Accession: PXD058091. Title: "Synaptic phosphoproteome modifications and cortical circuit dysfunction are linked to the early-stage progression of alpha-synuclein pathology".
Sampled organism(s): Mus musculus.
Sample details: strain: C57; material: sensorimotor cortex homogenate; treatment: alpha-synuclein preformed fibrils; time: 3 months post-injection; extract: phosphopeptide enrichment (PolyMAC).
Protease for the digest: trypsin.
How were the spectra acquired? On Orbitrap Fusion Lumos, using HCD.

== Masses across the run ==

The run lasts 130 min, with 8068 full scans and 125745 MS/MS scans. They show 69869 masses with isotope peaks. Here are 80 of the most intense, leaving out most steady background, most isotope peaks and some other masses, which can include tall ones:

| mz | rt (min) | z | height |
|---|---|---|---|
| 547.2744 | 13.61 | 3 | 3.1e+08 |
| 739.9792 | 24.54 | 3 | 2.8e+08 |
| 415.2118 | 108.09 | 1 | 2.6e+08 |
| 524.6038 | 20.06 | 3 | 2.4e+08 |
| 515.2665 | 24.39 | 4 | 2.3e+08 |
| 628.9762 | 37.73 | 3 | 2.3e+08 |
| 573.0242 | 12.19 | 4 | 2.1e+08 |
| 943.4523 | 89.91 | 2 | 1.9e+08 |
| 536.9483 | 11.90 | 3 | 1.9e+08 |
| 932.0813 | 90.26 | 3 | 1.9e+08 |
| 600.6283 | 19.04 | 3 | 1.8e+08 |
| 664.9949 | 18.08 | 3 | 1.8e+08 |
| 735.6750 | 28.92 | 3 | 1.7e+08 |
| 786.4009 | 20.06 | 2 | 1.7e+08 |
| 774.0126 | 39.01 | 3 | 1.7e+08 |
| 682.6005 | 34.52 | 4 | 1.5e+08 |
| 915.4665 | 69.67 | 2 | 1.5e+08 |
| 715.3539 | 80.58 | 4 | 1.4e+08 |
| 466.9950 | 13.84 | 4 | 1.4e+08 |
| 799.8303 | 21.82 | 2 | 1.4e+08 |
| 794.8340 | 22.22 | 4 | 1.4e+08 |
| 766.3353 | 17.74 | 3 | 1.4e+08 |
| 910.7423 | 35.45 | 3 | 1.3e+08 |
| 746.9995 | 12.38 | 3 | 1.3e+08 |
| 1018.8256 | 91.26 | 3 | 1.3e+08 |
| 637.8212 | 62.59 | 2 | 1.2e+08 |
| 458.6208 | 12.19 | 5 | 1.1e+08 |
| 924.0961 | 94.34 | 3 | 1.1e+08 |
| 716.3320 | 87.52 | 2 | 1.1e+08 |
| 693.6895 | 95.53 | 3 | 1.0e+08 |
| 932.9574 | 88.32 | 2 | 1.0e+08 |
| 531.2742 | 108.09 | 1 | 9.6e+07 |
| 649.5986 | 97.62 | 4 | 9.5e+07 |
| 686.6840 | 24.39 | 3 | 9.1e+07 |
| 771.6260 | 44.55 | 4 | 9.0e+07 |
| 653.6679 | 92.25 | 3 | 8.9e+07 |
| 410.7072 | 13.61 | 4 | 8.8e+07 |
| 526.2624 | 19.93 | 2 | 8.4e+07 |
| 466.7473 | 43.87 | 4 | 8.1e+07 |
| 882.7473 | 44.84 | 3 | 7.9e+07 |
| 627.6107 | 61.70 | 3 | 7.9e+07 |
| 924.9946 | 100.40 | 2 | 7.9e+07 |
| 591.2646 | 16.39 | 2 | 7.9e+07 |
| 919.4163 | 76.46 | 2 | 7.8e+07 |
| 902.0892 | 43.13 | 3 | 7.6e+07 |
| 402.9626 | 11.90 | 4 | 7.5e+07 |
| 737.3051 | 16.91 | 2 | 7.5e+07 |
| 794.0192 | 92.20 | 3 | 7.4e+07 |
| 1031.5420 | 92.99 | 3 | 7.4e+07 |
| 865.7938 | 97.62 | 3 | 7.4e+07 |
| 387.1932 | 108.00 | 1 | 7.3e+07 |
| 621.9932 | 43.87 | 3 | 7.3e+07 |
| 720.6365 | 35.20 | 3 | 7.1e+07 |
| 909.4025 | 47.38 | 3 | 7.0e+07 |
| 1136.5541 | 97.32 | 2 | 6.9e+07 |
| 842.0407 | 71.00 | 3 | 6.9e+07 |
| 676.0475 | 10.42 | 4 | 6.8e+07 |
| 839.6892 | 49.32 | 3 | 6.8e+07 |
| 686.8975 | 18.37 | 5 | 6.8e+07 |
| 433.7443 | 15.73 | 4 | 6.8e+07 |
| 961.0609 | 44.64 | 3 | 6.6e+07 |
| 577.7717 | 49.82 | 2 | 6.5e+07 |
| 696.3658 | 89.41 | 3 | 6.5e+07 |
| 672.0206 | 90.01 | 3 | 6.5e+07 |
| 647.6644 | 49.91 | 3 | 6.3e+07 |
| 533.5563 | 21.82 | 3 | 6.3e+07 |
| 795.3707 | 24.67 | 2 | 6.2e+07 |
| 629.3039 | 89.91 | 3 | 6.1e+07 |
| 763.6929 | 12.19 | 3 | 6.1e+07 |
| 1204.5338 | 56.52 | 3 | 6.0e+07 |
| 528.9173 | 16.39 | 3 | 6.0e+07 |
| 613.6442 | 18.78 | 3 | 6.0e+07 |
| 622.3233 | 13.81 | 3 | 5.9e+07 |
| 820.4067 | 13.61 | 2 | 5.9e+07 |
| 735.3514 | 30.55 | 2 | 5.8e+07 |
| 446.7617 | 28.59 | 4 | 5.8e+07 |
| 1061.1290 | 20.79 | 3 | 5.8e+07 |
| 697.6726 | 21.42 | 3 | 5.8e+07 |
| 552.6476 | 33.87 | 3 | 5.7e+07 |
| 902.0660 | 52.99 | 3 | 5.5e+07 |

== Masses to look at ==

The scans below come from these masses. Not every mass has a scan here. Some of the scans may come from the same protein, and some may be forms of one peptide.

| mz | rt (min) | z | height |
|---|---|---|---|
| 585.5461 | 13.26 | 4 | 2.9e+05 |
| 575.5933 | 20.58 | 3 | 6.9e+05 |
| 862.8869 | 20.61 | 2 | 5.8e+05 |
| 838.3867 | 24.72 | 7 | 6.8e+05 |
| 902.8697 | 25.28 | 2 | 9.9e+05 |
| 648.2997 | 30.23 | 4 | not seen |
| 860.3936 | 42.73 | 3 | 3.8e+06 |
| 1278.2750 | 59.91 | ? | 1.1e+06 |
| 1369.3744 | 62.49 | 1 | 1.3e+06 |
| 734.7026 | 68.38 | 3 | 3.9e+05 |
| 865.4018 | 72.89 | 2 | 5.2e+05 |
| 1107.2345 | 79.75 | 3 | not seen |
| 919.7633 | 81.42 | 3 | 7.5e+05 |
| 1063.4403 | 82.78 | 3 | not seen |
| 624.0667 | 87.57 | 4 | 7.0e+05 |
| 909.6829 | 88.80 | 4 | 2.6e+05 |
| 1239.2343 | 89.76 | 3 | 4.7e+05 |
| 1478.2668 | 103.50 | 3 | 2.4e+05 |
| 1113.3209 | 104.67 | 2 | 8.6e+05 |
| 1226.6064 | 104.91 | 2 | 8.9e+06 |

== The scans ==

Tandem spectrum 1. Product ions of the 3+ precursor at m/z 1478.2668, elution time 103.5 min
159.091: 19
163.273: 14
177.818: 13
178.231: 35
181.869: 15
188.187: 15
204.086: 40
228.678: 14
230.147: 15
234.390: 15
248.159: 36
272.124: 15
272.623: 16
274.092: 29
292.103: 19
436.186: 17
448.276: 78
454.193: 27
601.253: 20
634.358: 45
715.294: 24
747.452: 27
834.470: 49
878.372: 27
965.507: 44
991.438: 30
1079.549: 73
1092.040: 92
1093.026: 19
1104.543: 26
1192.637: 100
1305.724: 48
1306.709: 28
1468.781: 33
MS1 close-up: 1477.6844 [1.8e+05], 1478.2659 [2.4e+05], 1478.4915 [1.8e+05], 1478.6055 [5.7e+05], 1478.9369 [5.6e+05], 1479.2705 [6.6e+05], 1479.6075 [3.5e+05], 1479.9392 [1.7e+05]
Peaks accounted for: y(2) (248.159); y(4) (448.276); y(5) (634.358); y(7) (834.470); y(8) (965.507); y(9) (1079.549); y(10) (1192.637); y(11) (1305.724); y(12) (1468.781); y(19)++ (1092.040); b(3) (272.124); y(2)-H2O (230.147); int. PSGPD (454.193); immonium W (159.091)
Possible sequences:
1. AAEEEDS(ph)QNQHDDSSSDSGT(ph)PSGPDFNYILNMSLWSLTK (confidence 0.05)
2. AAEEEDSQNQHDDS(ph)SSDSGT(ph)PSGPDFNYILNMSLWSLTK (confidence 0.05)
3. AAEEEDS(ph)QNQHDDS(ph)SSDSGTPSGPDFNYILNMSLWSLTK (confidence 0.05)
4. AAEEEDS(ph)QNQHDDSS(ph)SDSGTPSGPDFNYILNMSLWSLTK (confidence 0.05)
Localization is not certain.
From: DNA topoisomerase 2-beta (Top2b, Q64511), if the peptide is right

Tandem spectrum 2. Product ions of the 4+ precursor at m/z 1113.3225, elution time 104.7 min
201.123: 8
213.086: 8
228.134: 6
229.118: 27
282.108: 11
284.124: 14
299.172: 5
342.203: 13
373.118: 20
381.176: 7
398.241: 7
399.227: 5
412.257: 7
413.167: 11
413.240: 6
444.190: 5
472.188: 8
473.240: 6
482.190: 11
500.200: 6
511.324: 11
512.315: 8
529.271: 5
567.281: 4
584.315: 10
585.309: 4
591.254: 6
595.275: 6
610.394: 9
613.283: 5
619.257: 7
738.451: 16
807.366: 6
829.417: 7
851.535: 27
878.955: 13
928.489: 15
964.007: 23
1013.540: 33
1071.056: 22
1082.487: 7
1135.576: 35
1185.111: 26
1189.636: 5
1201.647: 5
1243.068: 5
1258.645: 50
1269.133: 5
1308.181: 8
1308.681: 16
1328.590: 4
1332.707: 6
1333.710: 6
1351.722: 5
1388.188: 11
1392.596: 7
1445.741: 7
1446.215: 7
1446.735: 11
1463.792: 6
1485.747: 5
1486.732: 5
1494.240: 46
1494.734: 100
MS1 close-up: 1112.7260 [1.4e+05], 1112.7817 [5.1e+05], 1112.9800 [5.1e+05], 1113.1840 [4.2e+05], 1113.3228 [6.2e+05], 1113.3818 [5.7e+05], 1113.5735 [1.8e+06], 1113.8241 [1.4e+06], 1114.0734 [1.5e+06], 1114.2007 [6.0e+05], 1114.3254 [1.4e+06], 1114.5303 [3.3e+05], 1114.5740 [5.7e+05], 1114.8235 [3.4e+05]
Peaks accounted for: -
Possible sequences: no peptide assigned

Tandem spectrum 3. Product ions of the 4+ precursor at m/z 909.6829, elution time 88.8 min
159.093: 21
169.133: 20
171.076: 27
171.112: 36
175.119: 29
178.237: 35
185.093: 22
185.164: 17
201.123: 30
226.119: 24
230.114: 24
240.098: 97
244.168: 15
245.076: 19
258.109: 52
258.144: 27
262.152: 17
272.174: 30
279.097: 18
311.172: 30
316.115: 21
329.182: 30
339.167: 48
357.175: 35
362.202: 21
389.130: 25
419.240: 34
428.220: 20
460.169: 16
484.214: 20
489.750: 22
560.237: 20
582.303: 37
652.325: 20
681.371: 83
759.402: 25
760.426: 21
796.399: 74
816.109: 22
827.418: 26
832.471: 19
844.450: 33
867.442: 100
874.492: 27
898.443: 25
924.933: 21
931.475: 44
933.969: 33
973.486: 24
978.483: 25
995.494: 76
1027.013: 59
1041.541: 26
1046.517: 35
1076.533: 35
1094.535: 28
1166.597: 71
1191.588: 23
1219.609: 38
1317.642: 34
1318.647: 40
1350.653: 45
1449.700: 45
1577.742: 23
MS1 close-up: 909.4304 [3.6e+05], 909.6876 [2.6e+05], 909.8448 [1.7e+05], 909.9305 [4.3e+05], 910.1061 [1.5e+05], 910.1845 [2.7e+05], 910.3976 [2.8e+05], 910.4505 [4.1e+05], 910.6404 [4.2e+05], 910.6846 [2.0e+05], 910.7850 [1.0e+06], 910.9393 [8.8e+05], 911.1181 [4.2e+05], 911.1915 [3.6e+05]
Peaks accounted for: y(1) (175.119); y(2) (272.174); y(3) (419.240); y(4) (582.303); y(5) (681.371); y(6) (796.399); y(7) (867.442); y(8) (995.494); b(2) (171.076); b(3) (258.109); b(4) (357.175); y(19)-H3PO4++ (1027.013); b(3)-H2O (240.098); b(4)-H2O (339.167); a(3) (230.114); a(4) (329.182); int. VA (171.112); int. SL (201.123); int. SVA (258.144); int. ADSD (389.130)
Possible sequences:
1. (ac)-AGSVADSDAVVKLDDGHLNNSLGS(ph)PVQADVYFPR (confidence 0.60)
2. (ac)-AGSVADS(ph)DAVVKLDDGHLNNSLGSPVQADVYFPR (confidence 0.15)
3. (ac)-AGSVADSDAVVKLDDGHLNNS(ph)LGSPVQADVYFPR (confidence 0.10)
Localization is not certain.
From: Galectin-related protein (Lgalsl, Q8VED9)

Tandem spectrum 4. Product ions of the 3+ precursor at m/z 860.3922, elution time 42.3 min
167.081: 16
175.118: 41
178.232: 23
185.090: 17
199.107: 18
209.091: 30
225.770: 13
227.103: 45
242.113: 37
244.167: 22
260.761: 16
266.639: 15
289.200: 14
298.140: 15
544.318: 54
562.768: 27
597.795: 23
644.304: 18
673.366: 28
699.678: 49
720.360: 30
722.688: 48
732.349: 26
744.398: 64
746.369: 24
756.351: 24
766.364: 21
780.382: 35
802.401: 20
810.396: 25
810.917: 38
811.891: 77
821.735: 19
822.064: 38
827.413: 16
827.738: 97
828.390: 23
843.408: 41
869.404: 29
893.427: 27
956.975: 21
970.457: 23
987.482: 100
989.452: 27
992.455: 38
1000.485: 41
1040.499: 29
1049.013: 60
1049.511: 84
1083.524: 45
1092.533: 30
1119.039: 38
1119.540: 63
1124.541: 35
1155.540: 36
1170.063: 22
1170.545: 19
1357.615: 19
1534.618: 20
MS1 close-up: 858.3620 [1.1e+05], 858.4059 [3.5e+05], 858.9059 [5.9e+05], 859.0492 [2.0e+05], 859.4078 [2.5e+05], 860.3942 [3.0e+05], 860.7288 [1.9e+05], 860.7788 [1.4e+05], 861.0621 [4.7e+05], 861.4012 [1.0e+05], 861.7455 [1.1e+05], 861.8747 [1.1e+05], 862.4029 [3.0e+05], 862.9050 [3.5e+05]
Peaks accounted for: y(1) (175.118); y(5) (544.318); y(6) (673.366); y(7) (744.398); y(9) (987.482); y(10) (1124.541); y(11)++ (644.304); y(14)++ (843.408); y(16)++ (956.975); y(17)++ (1000.485); y(18)++ (1049.013); y(9)-NH3 (970.457); y(13)-H2O++ (756.351); y(18)-NH3++ (1040.499); y(19)-H3PO4++ (1083.524); y(20)-H3PO4++ (1119.039); b(2)-H2O (227.103); b(3)-H2O (298.140); b(11)-H3PO4++ (597.795); b(14)-H3PO4++ (811.891); b(15)-H3PO4++ (869.404); precursor-H3PO4+++ (827.738); int. PS-H2O (167.081); int. PS (185.090); y(18)++ M+1 (1049.511); y(20)-H3PO4++ M+1 (1119.540)
Possible sequences:
1. (ac)-TTAS(ph)PSQVRQNYHQDAEAAINR (confidence 0.95)
From: Ferritin heavy chain (Fth1, P09528)

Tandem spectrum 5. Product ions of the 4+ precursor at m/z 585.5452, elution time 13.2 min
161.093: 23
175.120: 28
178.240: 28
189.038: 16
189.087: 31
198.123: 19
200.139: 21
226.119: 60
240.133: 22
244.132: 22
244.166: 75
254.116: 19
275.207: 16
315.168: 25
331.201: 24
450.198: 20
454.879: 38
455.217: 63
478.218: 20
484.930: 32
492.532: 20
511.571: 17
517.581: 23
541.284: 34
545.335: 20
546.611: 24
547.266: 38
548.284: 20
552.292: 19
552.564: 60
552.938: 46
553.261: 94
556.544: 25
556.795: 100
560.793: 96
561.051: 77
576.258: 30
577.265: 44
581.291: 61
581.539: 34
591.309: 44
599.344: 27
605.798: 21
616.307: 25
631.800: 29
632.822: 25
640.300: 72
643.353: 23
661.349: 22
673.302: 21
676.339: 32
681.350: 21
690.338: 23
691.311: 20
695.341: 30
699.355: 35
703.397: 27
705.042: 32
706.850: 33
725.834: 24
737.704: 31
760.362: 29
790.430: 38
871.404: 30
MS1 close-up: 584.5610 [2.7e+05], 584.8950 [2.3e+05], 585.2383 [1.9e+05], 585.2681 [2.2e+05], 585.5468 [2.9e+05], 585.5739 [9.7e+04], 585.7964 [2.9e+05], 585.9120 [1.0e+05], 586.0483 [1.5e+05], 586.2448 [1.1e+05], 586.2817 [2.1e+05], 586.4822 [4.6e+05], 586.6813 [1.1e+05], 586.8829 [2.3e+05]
Peaks accounted for: y(2) (244.166); y(3) (331.201); y(5) (545.335); y(7) (703.397); y(8) (790.430); y(21)+++ (737.704); b(2) (200.139); b(3) (315.168); b(6) (599.344); precursor-H3PO4++++ (561.051); precursor-NH3++++ (581.291); precursor-NH3++++ M+1 (581.539)
Possible sequences:
1. KADGVKPQTNS(ph)TKNSSAITSPK (confidence 0.35)
2. KADGVKPQT(ph)NSTKNSSAITSPK (confidence 0.30)
3. KADGVKPQTNST(ph)KNSSAITSPK (confidence 0.20)
Localization is not certain.
From: Calcium/calmodulin-dependent protein kinase type II subunit beta (Camk2b, P28652)

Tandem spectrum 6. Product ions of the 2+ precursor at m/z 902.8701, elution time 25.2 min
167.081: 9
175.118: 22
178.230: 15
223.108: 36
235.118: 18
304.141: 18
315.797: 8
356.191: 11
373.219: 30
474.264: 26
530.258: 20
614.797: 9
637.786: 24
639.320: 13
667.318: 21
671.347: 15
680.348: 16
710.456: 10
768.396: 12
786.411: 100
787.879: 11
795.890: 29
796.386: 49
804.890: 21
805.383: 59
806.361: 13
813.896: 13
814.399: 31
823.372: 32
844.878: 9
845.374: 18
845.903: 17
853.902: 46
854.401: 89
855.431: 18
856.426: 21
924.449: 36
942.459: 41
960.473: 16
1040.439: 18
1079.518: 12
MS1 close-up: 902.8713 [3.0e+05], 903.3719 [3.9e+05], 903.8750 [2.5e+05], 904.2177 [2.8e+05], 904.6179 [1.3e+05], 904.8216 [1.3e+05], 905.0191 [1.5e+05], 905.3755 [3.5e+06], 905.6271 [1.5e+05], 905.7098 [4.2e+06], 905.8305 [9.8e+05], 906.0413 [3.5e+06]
Peaks accounted for: y(1) (175.118); y(3) (373.219); y(4) (474.264); y(7) (786.411); y(9) (1040.439); y(11)++ (637.786); y(3)-NH3 (356.191); y(6)-H2O (671.347); y(7)-H2O (768.396); y(8)-H3PO4 (855.431); y(9)-H3PO4 (942.459); y(10)-H3PO4 (1079.518); b(5)-H3PO4 (530.258); b(6)-H3PO4 (667.318); a(2) (223.108)
Possible sequences:
1. SYIS(ph)PHSS(ph)PSQTPTR (confidence 0.75)
2. S(ph)YISPHSS(ph)PSQTPTR (confidence 0.20)
Localization is not certain.
From: a variant or close relative of Autophagy-related protein 2 homolog B (Atg2b, Q80XK6)

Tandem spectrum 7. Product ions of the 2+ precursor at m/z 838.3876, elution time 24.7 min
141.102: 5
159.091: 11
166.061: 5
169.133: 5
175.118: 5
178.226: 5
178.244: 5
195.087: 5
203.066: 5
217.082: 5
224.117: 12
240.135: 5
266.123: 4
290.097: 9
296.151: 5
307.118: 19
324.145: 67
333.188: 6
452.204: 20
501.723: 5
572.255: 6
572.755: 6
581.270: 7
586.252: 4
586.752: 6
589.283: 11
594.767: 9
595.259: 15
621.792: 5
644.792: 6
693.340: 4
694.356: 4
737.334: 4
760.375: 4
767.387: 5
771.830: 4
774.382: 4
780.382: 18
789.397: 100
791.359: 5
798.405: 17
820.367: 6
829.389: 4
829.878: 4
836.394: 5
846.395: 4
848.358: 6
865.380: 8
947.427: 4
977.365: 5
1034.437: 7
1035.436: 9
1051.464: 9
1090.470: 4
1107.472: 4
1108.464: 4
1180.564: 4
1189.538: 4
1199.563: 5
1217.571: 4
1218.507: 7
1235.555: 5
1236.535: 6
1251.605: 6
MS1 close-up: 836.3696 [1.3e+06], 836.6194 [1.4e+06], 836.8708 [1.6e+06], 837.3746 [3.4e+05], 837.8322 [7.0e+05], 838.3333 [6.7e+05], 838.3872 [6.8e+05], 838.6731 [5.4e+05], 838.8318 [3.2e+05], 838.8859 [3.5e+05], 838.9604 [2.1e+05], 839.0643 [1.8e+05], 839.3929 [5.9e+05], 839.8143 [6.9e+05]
Peaks accounted for: y(1) (175.118); y(3) (333.188); y(12) (1180.564); y(13) (1251.605); precursor-H3PO4++ (789.397); precursor-H2O++ (829.389); precursor-NH3++ (829.878)
Possible sequences:
1. S(ph)RTASGSSVTSLEGTR (confidence 0.70)
2. SRT(ph)ASGSSVTSLEGTR (confidence 0.10)
Localization is not certain.
From: Protein NDRG1 (Ndrg1, Q62433), if the peptide is right

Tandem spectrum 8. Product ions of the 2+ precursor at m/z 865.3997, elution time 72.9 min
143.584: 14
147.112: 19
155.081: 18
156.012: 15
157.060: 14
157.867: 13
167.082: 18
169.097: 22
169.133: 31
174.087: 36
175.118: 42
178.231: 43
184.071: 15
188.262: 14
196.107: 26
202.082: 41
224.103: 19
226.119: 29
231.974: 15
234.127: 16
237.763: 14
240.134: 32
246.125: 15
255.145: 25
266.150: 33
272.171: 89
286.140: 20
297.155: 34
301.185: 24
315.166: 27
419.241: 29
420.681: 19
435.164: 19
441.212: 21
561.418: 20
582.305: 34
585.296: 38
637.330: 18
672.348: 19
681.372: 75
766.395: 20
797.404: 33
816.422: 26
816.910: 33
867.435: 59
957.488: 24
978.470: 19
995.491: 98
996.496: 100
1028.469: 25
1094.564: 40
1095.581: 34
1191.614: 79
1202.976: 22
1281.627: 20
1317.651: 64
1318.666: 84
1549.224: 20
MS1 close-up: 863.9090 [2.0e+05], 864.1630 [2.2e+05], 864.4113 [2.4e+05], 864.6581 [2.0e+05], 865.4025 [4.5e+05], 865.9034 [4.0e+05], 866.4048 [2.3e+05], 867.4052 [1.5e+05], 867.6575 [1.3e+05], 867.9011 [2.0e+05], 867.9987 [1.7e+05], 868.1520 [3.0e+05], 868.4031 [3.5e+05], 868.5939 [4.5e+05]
Peaks accounted for: y(1) (175.118); y(2) (272.171); y(3) (419.241); y(4) (582.305); y(5) (681.372); y(7) (867.435); y(8) (995.491); y(9) (1094.564); y(10) (1191.614); b(2) (202.082); b(3) (315.166); y(2)-NH3 (255.145); y(8)-NH3 (978.470); y(12)-H3PO4 (1317.651); b(2)-H2O (184.071); b(3)-H2O (297.155); b(5)-H3PO4 (441.212); b(7)-H3PO4 (637.330); a(2) (174.087); int. ADV (286.140); int. LGS(ph)P (435.164); y(8) M+1 (996.496); y(12)-H3PO4 M+1 (1318.666)
Possible sequences:
1. NSLGS(ph)PVQADVYFPR (confidence 0.99)
From: Galectin-related protein (Lgalsl, Q8VED9)

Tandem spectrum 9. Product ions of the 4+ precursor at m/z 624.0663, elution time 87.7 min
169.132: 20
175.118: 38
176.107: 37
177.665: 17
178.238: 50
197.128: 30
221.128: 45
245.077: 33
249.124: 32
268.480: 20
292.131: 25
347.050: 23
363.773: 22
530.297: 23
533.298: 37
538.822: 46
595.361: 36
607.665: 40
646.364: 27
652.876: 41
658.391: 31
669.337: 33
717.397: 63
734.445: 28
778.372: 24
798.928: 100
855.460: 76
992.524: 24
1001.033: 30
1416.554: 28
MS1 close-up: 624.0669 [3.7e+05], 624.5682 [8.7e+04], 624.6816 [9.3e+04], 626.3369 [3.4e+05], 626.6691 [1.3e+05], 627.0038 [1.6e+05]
Peaks accounted for: y(1) (175.118); y(10)++ (538.822); y(11)++ (595.361); y(12)++ (652.876); y(13)++ (717.397); y(14)++ (798.928); y(17)++ (1001.033); b(2) (249.124); y(17)-NH3++ (992.524); a(2) (221.128); int. DE (245.077); int. YQ (292.131)
Possible sequences:
1. FTDEYQLYEDIGKGAFSVVRR (confidence 0.90)
From: Calcium/calmodulin-dependent protein kinase type II subunit beta (Camk2b, P28652)

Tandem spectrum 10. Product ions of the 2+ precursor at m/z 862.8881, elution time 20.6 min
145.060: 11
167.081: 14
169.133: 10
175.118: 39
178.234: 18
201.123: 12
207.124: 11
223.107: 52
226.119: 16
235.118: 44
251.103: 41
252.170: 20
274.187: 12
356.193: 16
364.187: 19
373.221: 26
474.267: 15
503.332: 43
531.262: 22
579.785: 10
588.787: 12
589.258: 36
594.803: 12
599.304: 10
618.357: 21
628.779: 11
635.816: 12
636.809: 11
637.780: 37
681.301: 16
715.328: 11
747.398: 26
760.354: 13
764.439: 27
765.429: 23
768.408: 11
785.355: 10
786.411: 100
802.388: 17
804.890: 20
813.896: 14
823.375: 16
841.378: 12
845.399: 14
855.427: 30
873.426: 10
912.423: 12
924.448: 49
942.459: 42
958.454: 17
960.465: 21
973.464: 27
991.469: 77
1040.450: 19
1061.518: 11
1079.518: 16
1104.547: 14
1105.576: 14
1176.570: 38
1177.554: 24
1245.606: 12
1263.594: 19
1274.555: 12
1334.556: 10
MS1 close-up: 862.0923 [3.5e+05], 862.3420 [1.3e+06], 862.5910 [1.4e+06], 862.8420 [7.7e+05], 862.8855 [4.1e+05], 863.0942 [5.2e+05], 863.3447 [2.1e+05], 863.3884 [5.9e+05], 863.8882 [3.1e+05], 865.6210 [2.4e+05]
Peaks accounted for: y(1) (175.118); y(3) (373.221); y(4) (474.267); y(7) (786.411); y(9) (1040.450); y(10)++ (589.258); y(11) (1274.555); y(11)++ (637.780); y(12)++ (681.301); b(2) (251.103); b(3) (364.187); y(3)-NH3 (356.193); y(7)-H2O (768.408); y(8)-H3PO4 (855.427); y(9)-H3PO4 (942.459); y(10)-H3PO4 (1079.518); y(11)-H3PO4 (1176.570); y(11)-H3PO4++ (588.787); y(11)-H2O++ (628.779); b(8)-H3PO4 (841.378); b(12)-H2O (1334.556); a(2) (223.107); precursor-H3PO4++ (813.896); int. IS (201.123); int. PH-CO (207.124); int. PH (235.118)
Possible sequences:
1. SYISPHSS(ph)PSQTPTR (confidence 0.95)
From: a variant or close relative of Autophagy-related protein 2 homolog B (Atg2b, Q80XK6)

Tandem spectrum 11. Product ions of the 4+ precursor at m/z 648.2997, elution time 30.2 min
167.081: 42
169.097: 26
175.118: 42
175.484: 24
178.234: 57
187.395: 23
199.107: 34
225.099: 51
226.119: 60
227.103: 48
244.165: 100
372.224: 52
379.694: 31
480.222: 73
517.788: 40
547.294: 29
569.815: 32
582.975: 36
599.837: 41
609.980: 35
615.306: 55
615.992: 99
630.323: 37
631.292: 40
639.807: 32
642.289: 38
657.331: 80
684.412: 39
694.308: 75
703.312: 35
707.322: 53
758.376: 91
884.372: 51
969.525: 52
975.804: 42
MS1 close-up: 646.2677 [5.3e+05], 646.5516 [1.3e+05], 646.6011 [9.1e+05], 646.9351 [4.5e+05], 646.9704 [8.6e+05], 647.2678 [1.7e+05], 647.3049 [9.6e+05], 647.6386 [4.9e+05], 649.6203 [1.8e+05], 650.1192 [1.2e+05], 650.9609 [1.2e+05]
Peaks accounted for: y(2) (244.165); y(4) (372.224); y(7) (657.331); y(8) (758.376); y(8)++ (379.694); b(2) (225.099); b(12)++ (703.312); b(12)-H2O++ (694.308); int. AGP (226.119)
Possible sequences:
1. SHTSEDARLNIT(ph)PNSGATGNNAGPK with an M+1 precursor (confidence 0.45)
2. SHTS(ph)EDARLNITPNSGATGNNAGPK with an M+1 precursor (confidence 0.20)
3. SHT(ph)SEDARLNITPNSGATGNNAGPK with an M+1 precursor (confidence 0.15)
Localization is not certain.
From: Protein NDRG1 (Ndrg1, Q62433), if the peptide is right

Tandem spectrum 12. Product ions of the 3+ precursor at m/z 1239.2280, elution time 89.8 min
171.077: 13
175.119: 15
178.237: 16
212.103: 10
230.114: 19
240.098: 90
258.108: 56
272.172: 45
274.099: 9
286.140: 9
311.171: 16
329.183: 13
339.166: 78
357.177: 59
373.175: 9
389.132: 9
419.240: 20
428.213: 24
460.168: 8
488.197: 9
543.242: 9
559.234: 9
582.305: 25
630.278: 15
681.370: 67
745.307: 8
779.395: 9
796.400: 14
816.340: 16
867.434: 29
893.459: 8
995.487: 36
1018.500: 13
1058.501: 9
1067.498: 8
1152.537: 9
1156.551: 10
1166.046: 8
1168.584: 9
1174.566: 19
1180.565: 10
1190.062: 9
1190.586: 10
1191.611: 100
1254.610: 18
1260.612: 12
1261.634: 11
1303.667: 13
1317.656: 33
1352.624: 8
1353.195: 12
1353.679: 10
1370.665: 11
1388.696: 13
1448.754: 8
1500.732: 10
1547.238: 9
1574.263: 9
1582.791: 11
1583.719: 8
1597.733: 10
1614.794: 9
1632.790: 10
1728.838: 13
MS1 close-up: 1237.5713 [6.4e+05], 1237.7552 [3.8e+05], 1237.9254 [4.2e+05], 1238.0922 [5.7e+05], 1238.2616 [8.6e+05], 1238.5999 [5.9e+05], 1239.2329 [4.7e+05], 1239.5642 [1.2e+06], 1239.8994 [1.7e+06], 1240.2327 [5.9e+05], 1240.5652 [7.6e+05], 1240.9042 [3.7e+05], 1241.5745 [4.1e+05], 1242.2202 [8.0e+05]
Against scan 8, this peptide measures about 1985.88 Da heavier. Recurring here: that scan's y(1), y(2), y(3), y(4), y(5), y(7), y(8) and y(10).
Peaks accounted for: y(1) (175.119); y(2) (272.172); y(3) (419.240); y(4) (582.305); y(5) (681.370); y(6) (796.400); y(7) (867.434); y(8) (995.487); y(10) (1191.611); b(2) (171.077); b(3) (258.108); b(4) (357.177); b(5) (428.213); b(6) (543.242); b(7) (630.278); b(8) (745.307); b(9) (816.340); b(14) (1370.665); y(12)-H3PO4 (1317.656); y(14)-H3PO4 (1597.733); b(3)-H2O (240.098); b(4)-H2O (339.166); a(3) (230.114); a(4) (329.183); int. VAD (286.140); int. SVAD (373.175); int. ADSD (389.132)
Possible sequences:
1. (ac)-AGSVADSDAVVKLDDGHLNNS(ph)LGS(ph)PVQADVYFPR (confidence 0.99)
From: Galectin-related protein (Lgalsl, Q8VED9)

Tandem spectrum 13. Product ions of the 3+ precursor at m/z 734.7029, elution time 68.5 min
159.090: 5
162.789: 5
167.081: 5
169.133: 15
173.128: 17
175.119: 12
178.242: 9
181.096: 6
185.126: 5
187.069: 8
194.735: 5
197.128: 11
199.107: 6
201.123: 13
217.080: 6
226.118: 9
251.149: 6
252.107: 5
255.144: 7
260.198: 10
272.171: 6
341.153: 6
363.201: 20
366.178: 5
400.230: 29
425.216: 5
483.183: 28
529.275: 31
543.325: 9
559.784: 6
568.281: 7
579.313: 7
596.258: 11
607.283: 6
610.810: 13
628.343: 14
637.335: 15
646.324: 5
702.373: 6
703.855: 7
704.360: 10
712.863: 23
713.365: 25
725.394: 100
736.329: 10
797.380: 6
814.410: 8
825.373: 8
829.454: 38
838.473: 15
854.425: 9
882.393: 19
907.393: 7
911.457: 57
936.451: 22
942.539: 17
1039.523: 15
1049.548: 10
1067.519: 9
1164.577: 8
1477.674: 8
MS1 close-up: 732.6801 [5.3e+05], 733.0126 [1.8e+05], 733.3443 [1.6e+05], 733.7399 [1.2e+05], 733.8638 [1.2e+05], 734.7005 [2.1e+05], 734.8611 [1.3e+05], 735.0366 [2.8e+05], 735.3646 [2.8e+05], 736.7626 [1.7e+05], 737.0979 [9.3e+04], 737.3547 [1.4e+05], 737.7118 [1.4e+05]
Peaks accounted for: y(1) (175.119); y(2) (272.171); y(4) (400.230); y(5) (529.275); y(6) (628.343); y(7) (725.394); y(7)++ (363.201); y(8) (854.425); y(9) (911.457); y(11) (1039.523); b(2) (201.123); b(8) (936.451); b(9) (1049.548); b(11)++ (610.810); b(12)++ (646.324); y(2)-NH3 (255.144); y(12)-H2O++ (568.281); b(8)-H3PO4 (838.473); a(2) (173.128); int. PV-CO (169.133); int. GE (187.069); int. PV (197.128); int. GAP (226.118)
Possible sequences:
1. SLLGRS(ph)LELNGAGEPVEGAPR (confidence 0.95)
From: Striatin-4 (Strn4, P58404)

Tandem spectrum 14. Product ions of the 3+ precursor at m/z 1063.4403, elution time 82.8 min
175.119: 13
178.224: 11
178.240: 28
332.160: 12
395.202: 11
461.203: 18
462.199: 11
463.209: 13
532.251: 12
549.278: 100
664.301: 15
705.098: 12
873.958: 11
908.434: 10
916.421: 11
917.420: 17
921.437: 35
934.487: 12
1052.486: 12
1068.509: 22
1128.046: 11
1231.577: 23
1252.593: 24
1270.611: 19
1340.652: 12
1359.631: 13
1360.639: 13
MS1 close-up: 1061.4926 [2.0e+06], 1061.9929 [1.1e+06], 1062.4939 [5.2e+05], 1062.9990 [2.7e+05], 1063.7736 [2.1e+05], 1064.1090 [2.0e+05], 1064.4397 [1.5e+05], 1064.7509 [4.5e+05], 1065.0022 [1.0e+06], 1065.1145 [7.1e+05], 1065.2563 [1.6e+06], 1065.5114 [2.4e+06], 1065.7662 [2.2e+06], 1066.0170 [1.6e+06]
Peaks accounted for: y(1) (175.119); y(4) (549.278); y(5) (664.301); y(8) (921.437); y(9) (1068.509); y(10) (1231.577); y(11) (1359.631); y(15)++ (916.421); b(4) (395.202); y(4)-NH3 (532.251); y(11) M+1 (1360.639)
Possible sequences:
1. SAVHYDEDS(ph)GSEEETLQYFSAVDPNYR (confidence 0.35)
2. SAVHYDEDSGS(ph)EEETLQYFSAVDPNYR (confidence 0.30)
3. SAVHYDEDSGSEEET(ph)LQYFSAVDPNYR (confidence 0.10)
4. SAVHY(ph)DEDSGSEEETLQYFSAVDPNYR (confidence 0.10)
Localization is not certain.
From: Autophagy-related protein 2 homolog B (Atg2b, Q80XK6)

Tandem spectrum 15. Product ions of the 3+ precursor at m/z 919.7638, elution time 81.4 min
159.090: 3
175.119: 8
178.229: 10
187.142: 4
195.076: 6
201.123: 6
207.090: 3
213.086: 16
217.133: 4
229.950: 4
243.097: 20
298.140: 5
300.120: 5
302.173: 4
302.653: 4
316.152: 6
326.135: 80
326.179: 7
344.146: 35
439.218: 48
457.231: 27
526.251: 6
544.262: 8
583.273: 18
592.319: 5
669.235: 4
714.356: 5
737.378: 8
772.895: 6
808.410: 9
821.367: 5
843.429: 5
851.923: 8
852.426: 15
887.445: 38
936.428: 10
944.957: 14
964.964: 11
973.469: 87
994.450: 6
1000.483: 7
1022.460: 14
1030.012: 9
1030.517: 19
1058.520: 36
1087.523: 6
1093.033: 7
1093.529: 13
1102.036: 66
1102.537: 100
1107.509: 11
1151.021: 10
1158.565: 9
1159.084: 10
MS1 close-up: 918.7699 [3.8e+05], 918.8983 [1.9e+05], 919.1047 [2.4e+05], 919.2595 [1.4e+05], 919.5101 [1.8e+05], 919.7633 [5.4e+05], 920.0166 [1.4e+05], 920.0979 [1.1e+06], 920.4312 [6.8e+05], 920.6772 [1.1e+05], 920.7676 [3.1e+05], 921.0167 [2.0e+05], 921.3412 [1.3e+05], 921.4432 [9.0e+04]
Peaks accounted for: y(1) (175.119); y(20)++ (936.428); y(22)++ (1022.460); y(24)++ (1107.509); y(25)++ (1151.021); b(2) (243.097); b(3) (344.146); b(4) (457.231); b(5) (544.262); b(7) (714.356); y(16)-H3PO4++ (737.378); y(17)-H3PO4++ (772.895); y(18)-H3PO4++ (808.410); y(19)-H3PO4++ (851.923); y(20)-H3PO4++ (887.445); y(21)-H3PO4++ (944.957); y(22)-H3PO4++ (973.469); y(23)-H3PO4++ (1030.012); y(24)-H3PO4++ (1058.520); y(25)-H3PO4++ (1102.036); y(26)-H3PO4++ (1158.565); b(3)-H2O (326.135); b(4)-H2O (439.218); b(5)-H2O (526.251); b(6)-H2O (583.273); a(3) (316.152); int. LS (201.123); int. TLS (302.173); y(19)-H3PO4++ M+1 (852.426); y(23)-H3PO4++ M+1 (1030.517); y(25)-H3PO4++ M+1 (1102.537)
Possible sequences:
1. (ac)-AETLSGLGDASAAGAAAVSSAAS(ph)ETGTRR (confidence 0.45)
2. (ac)-AETLSGLGDASAAGAAAVSSAASET(ph)GTRR (confidence 0.25)
3. (ac)-AETLSGLGDASAAGAAAVSSAASETGT(ph)RR (confidence 0.20)
Localization is not certain.
From: Scaffold attachment factor B1 (Safb, D3YXK2)

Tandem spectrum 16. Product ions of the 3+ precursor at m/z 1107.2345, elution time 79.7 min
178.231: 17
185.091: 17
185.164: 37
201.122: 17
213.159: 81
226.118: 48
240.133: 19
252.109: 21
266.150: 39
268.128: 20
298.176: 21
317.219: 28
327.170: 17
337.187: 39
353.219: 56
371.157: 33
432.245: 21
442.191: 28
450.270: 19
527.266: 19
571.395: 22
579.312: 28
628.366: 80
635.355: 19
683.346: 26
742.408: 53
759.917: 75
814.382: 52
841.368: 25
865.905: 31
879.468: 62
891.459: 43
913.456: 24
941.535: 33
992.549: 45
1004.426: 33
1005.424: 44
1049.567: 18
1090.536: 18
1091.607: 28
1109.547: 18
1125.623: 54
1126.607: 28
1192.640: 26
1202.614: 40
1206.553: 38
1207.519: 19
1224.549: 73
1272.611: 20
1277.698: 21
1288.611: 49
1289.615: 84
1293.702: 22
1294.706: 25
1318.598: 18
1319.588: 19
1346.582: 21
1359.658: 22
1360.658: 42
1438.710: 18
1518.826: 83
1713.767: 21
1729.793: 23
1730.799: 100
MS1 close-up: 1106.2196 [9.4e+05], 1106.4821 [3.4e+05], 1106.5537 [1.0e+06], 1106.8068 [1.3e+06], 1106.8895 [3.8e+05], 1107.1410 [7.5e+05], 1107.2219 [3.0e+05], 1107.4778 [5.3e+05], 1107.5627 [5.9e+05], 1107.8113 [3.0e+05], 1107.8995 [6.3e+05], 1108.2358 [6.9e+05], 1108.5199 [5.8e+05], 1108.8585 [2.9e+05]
Peaks accounted for: y(3) (317.219); y(4) (432.245); y(6) (628.366); y(7) (742.408); y(8) (879.468); y(9) (992.549); y(14) (1518.826); y(14)++ (759.917); int. PAA (240.133); int. PPA (266.150); int. SLP (298.176); int. PPAA (337.187); int. PAAL (353.219); int. PPAAL (450.270); int. PPAALE (579.312)
Possible sequences:
1. NSS(ph)AITSPKGSLPPAALEPQTTVIHNPVDGIK (confidence 0.40)
2. NSSAITS(ph)PKGSLPPAALEPQTTVIHNPVDGIK (confidence 0.20)
3. NS(ph)SAITSPKGSLPPAALEPQTTVIHNPVDGIK (confidence 0.15)
4. NSSAIT(ph)SPKGSLPPAALEPQTTVIHNPVDGIK (confidence 0.05)
Localization is not certain.
From: Calcium/calmodulin-dependent protein kinase type II subunit beta (Camk2b, P28652)

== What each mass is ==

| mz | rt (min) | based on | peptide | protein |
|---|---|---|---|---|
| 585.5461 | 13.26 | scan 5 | KADGVKPQTNS(ph)TKNSSAITSPK (site uncertain) | Camk2b |
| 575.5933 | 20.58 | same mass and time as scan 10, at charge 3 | SYISPHSS(ph)PSQTPTR | a variant or close relative of Atg2b |
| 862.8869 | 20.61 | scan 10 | SYISPHSS(ph)PSQTPTR | a variant or close relative of Atg2b |
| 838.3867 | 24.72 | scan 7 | S(ph)RTASGSSVTSLEGTR (uncertain) | Ndrg1, if the peptide is right |
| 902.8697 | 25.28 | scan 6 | SYIS(ph)PHSS(ph)PSQTPTR (site uncertain) | a variant or close relative of Atg2b |
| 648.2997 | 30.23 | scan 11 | SHTSEDARLNIT(ph)PNSGATGNNAGPK with an M+1 precursor (only a guess) | Ndrg1, if the peptide is right |
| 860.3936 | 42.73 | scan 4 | (ac)-TTAS(ph)PSQVRQNYHQDAEAAINR | Fth1 |
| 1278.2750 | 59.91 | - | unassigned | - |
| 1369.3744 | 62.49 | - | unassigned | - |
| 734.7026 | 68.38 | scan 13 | SLLGRS(ph)LELNGAGEPVEGAPR | Strn4 |
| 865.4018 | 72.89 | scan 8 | NSLGS(ph)PVQADVYFPR | Lgalsl |
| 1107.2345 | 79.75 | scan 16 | NSS(ph)AITSPKGSLPPAALEPQTTVIHNPVDGIK (site uncertain) | Camk2b |
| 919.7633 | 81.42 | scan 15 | (ac)-AETLSGLGDASAAGAAAVSSAAS(ph)ETGTRR (site uncertain) | Safb |
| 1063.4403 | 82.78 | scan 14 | SAVHYDEDS(ph)GSEEETLQYFSAVDPNYR (site uncertain) | Atg2b |
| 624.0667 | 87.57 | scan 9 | FTDEYQLYEDIGKGAFSVVRR | Camk2b |
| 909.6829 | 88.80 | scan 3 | (ac)-AGSVADSDAVVKLDDGHLNNSLGS(ph)PVQADVYFPR (site uncertain) | Lgalsl |
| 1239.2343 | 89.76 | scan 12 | (ac)-AGSVADSDAVVKLDDGHLNNS(ph)LGS(ph)PVQADVYFPR | Lgalsl |
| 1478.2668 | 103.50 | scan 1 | AAEEEDS(ph)QNQHDDSSSDSGT(ph)PSGPDFNYILNMSLWSLTK (only a guess) | Top2b, if the peptide is right |
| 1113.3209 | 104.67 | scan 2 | unassigned | - |
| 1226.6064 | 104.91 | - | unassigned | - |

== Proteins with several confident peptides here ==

- Scans 3, 8 and 12: 2 peptides of Galectin-related protein (Lgalsl, Q8VED9). These scans cover residues 2-35 of its 172 residues.
- Scans 5, 9 and 16: 3 peptides of Calcium/calmodulin-dependent protein kinase type II subunit beta (Camk2b, P28652). These scans cover residues 10-30 and 348-392 of its 542 residues.
- Scans 6, 10 and 14: 2 peptides of Autophagy-related protein 2 homolog B (Atg2b, Q80XK6) or of its close relatives.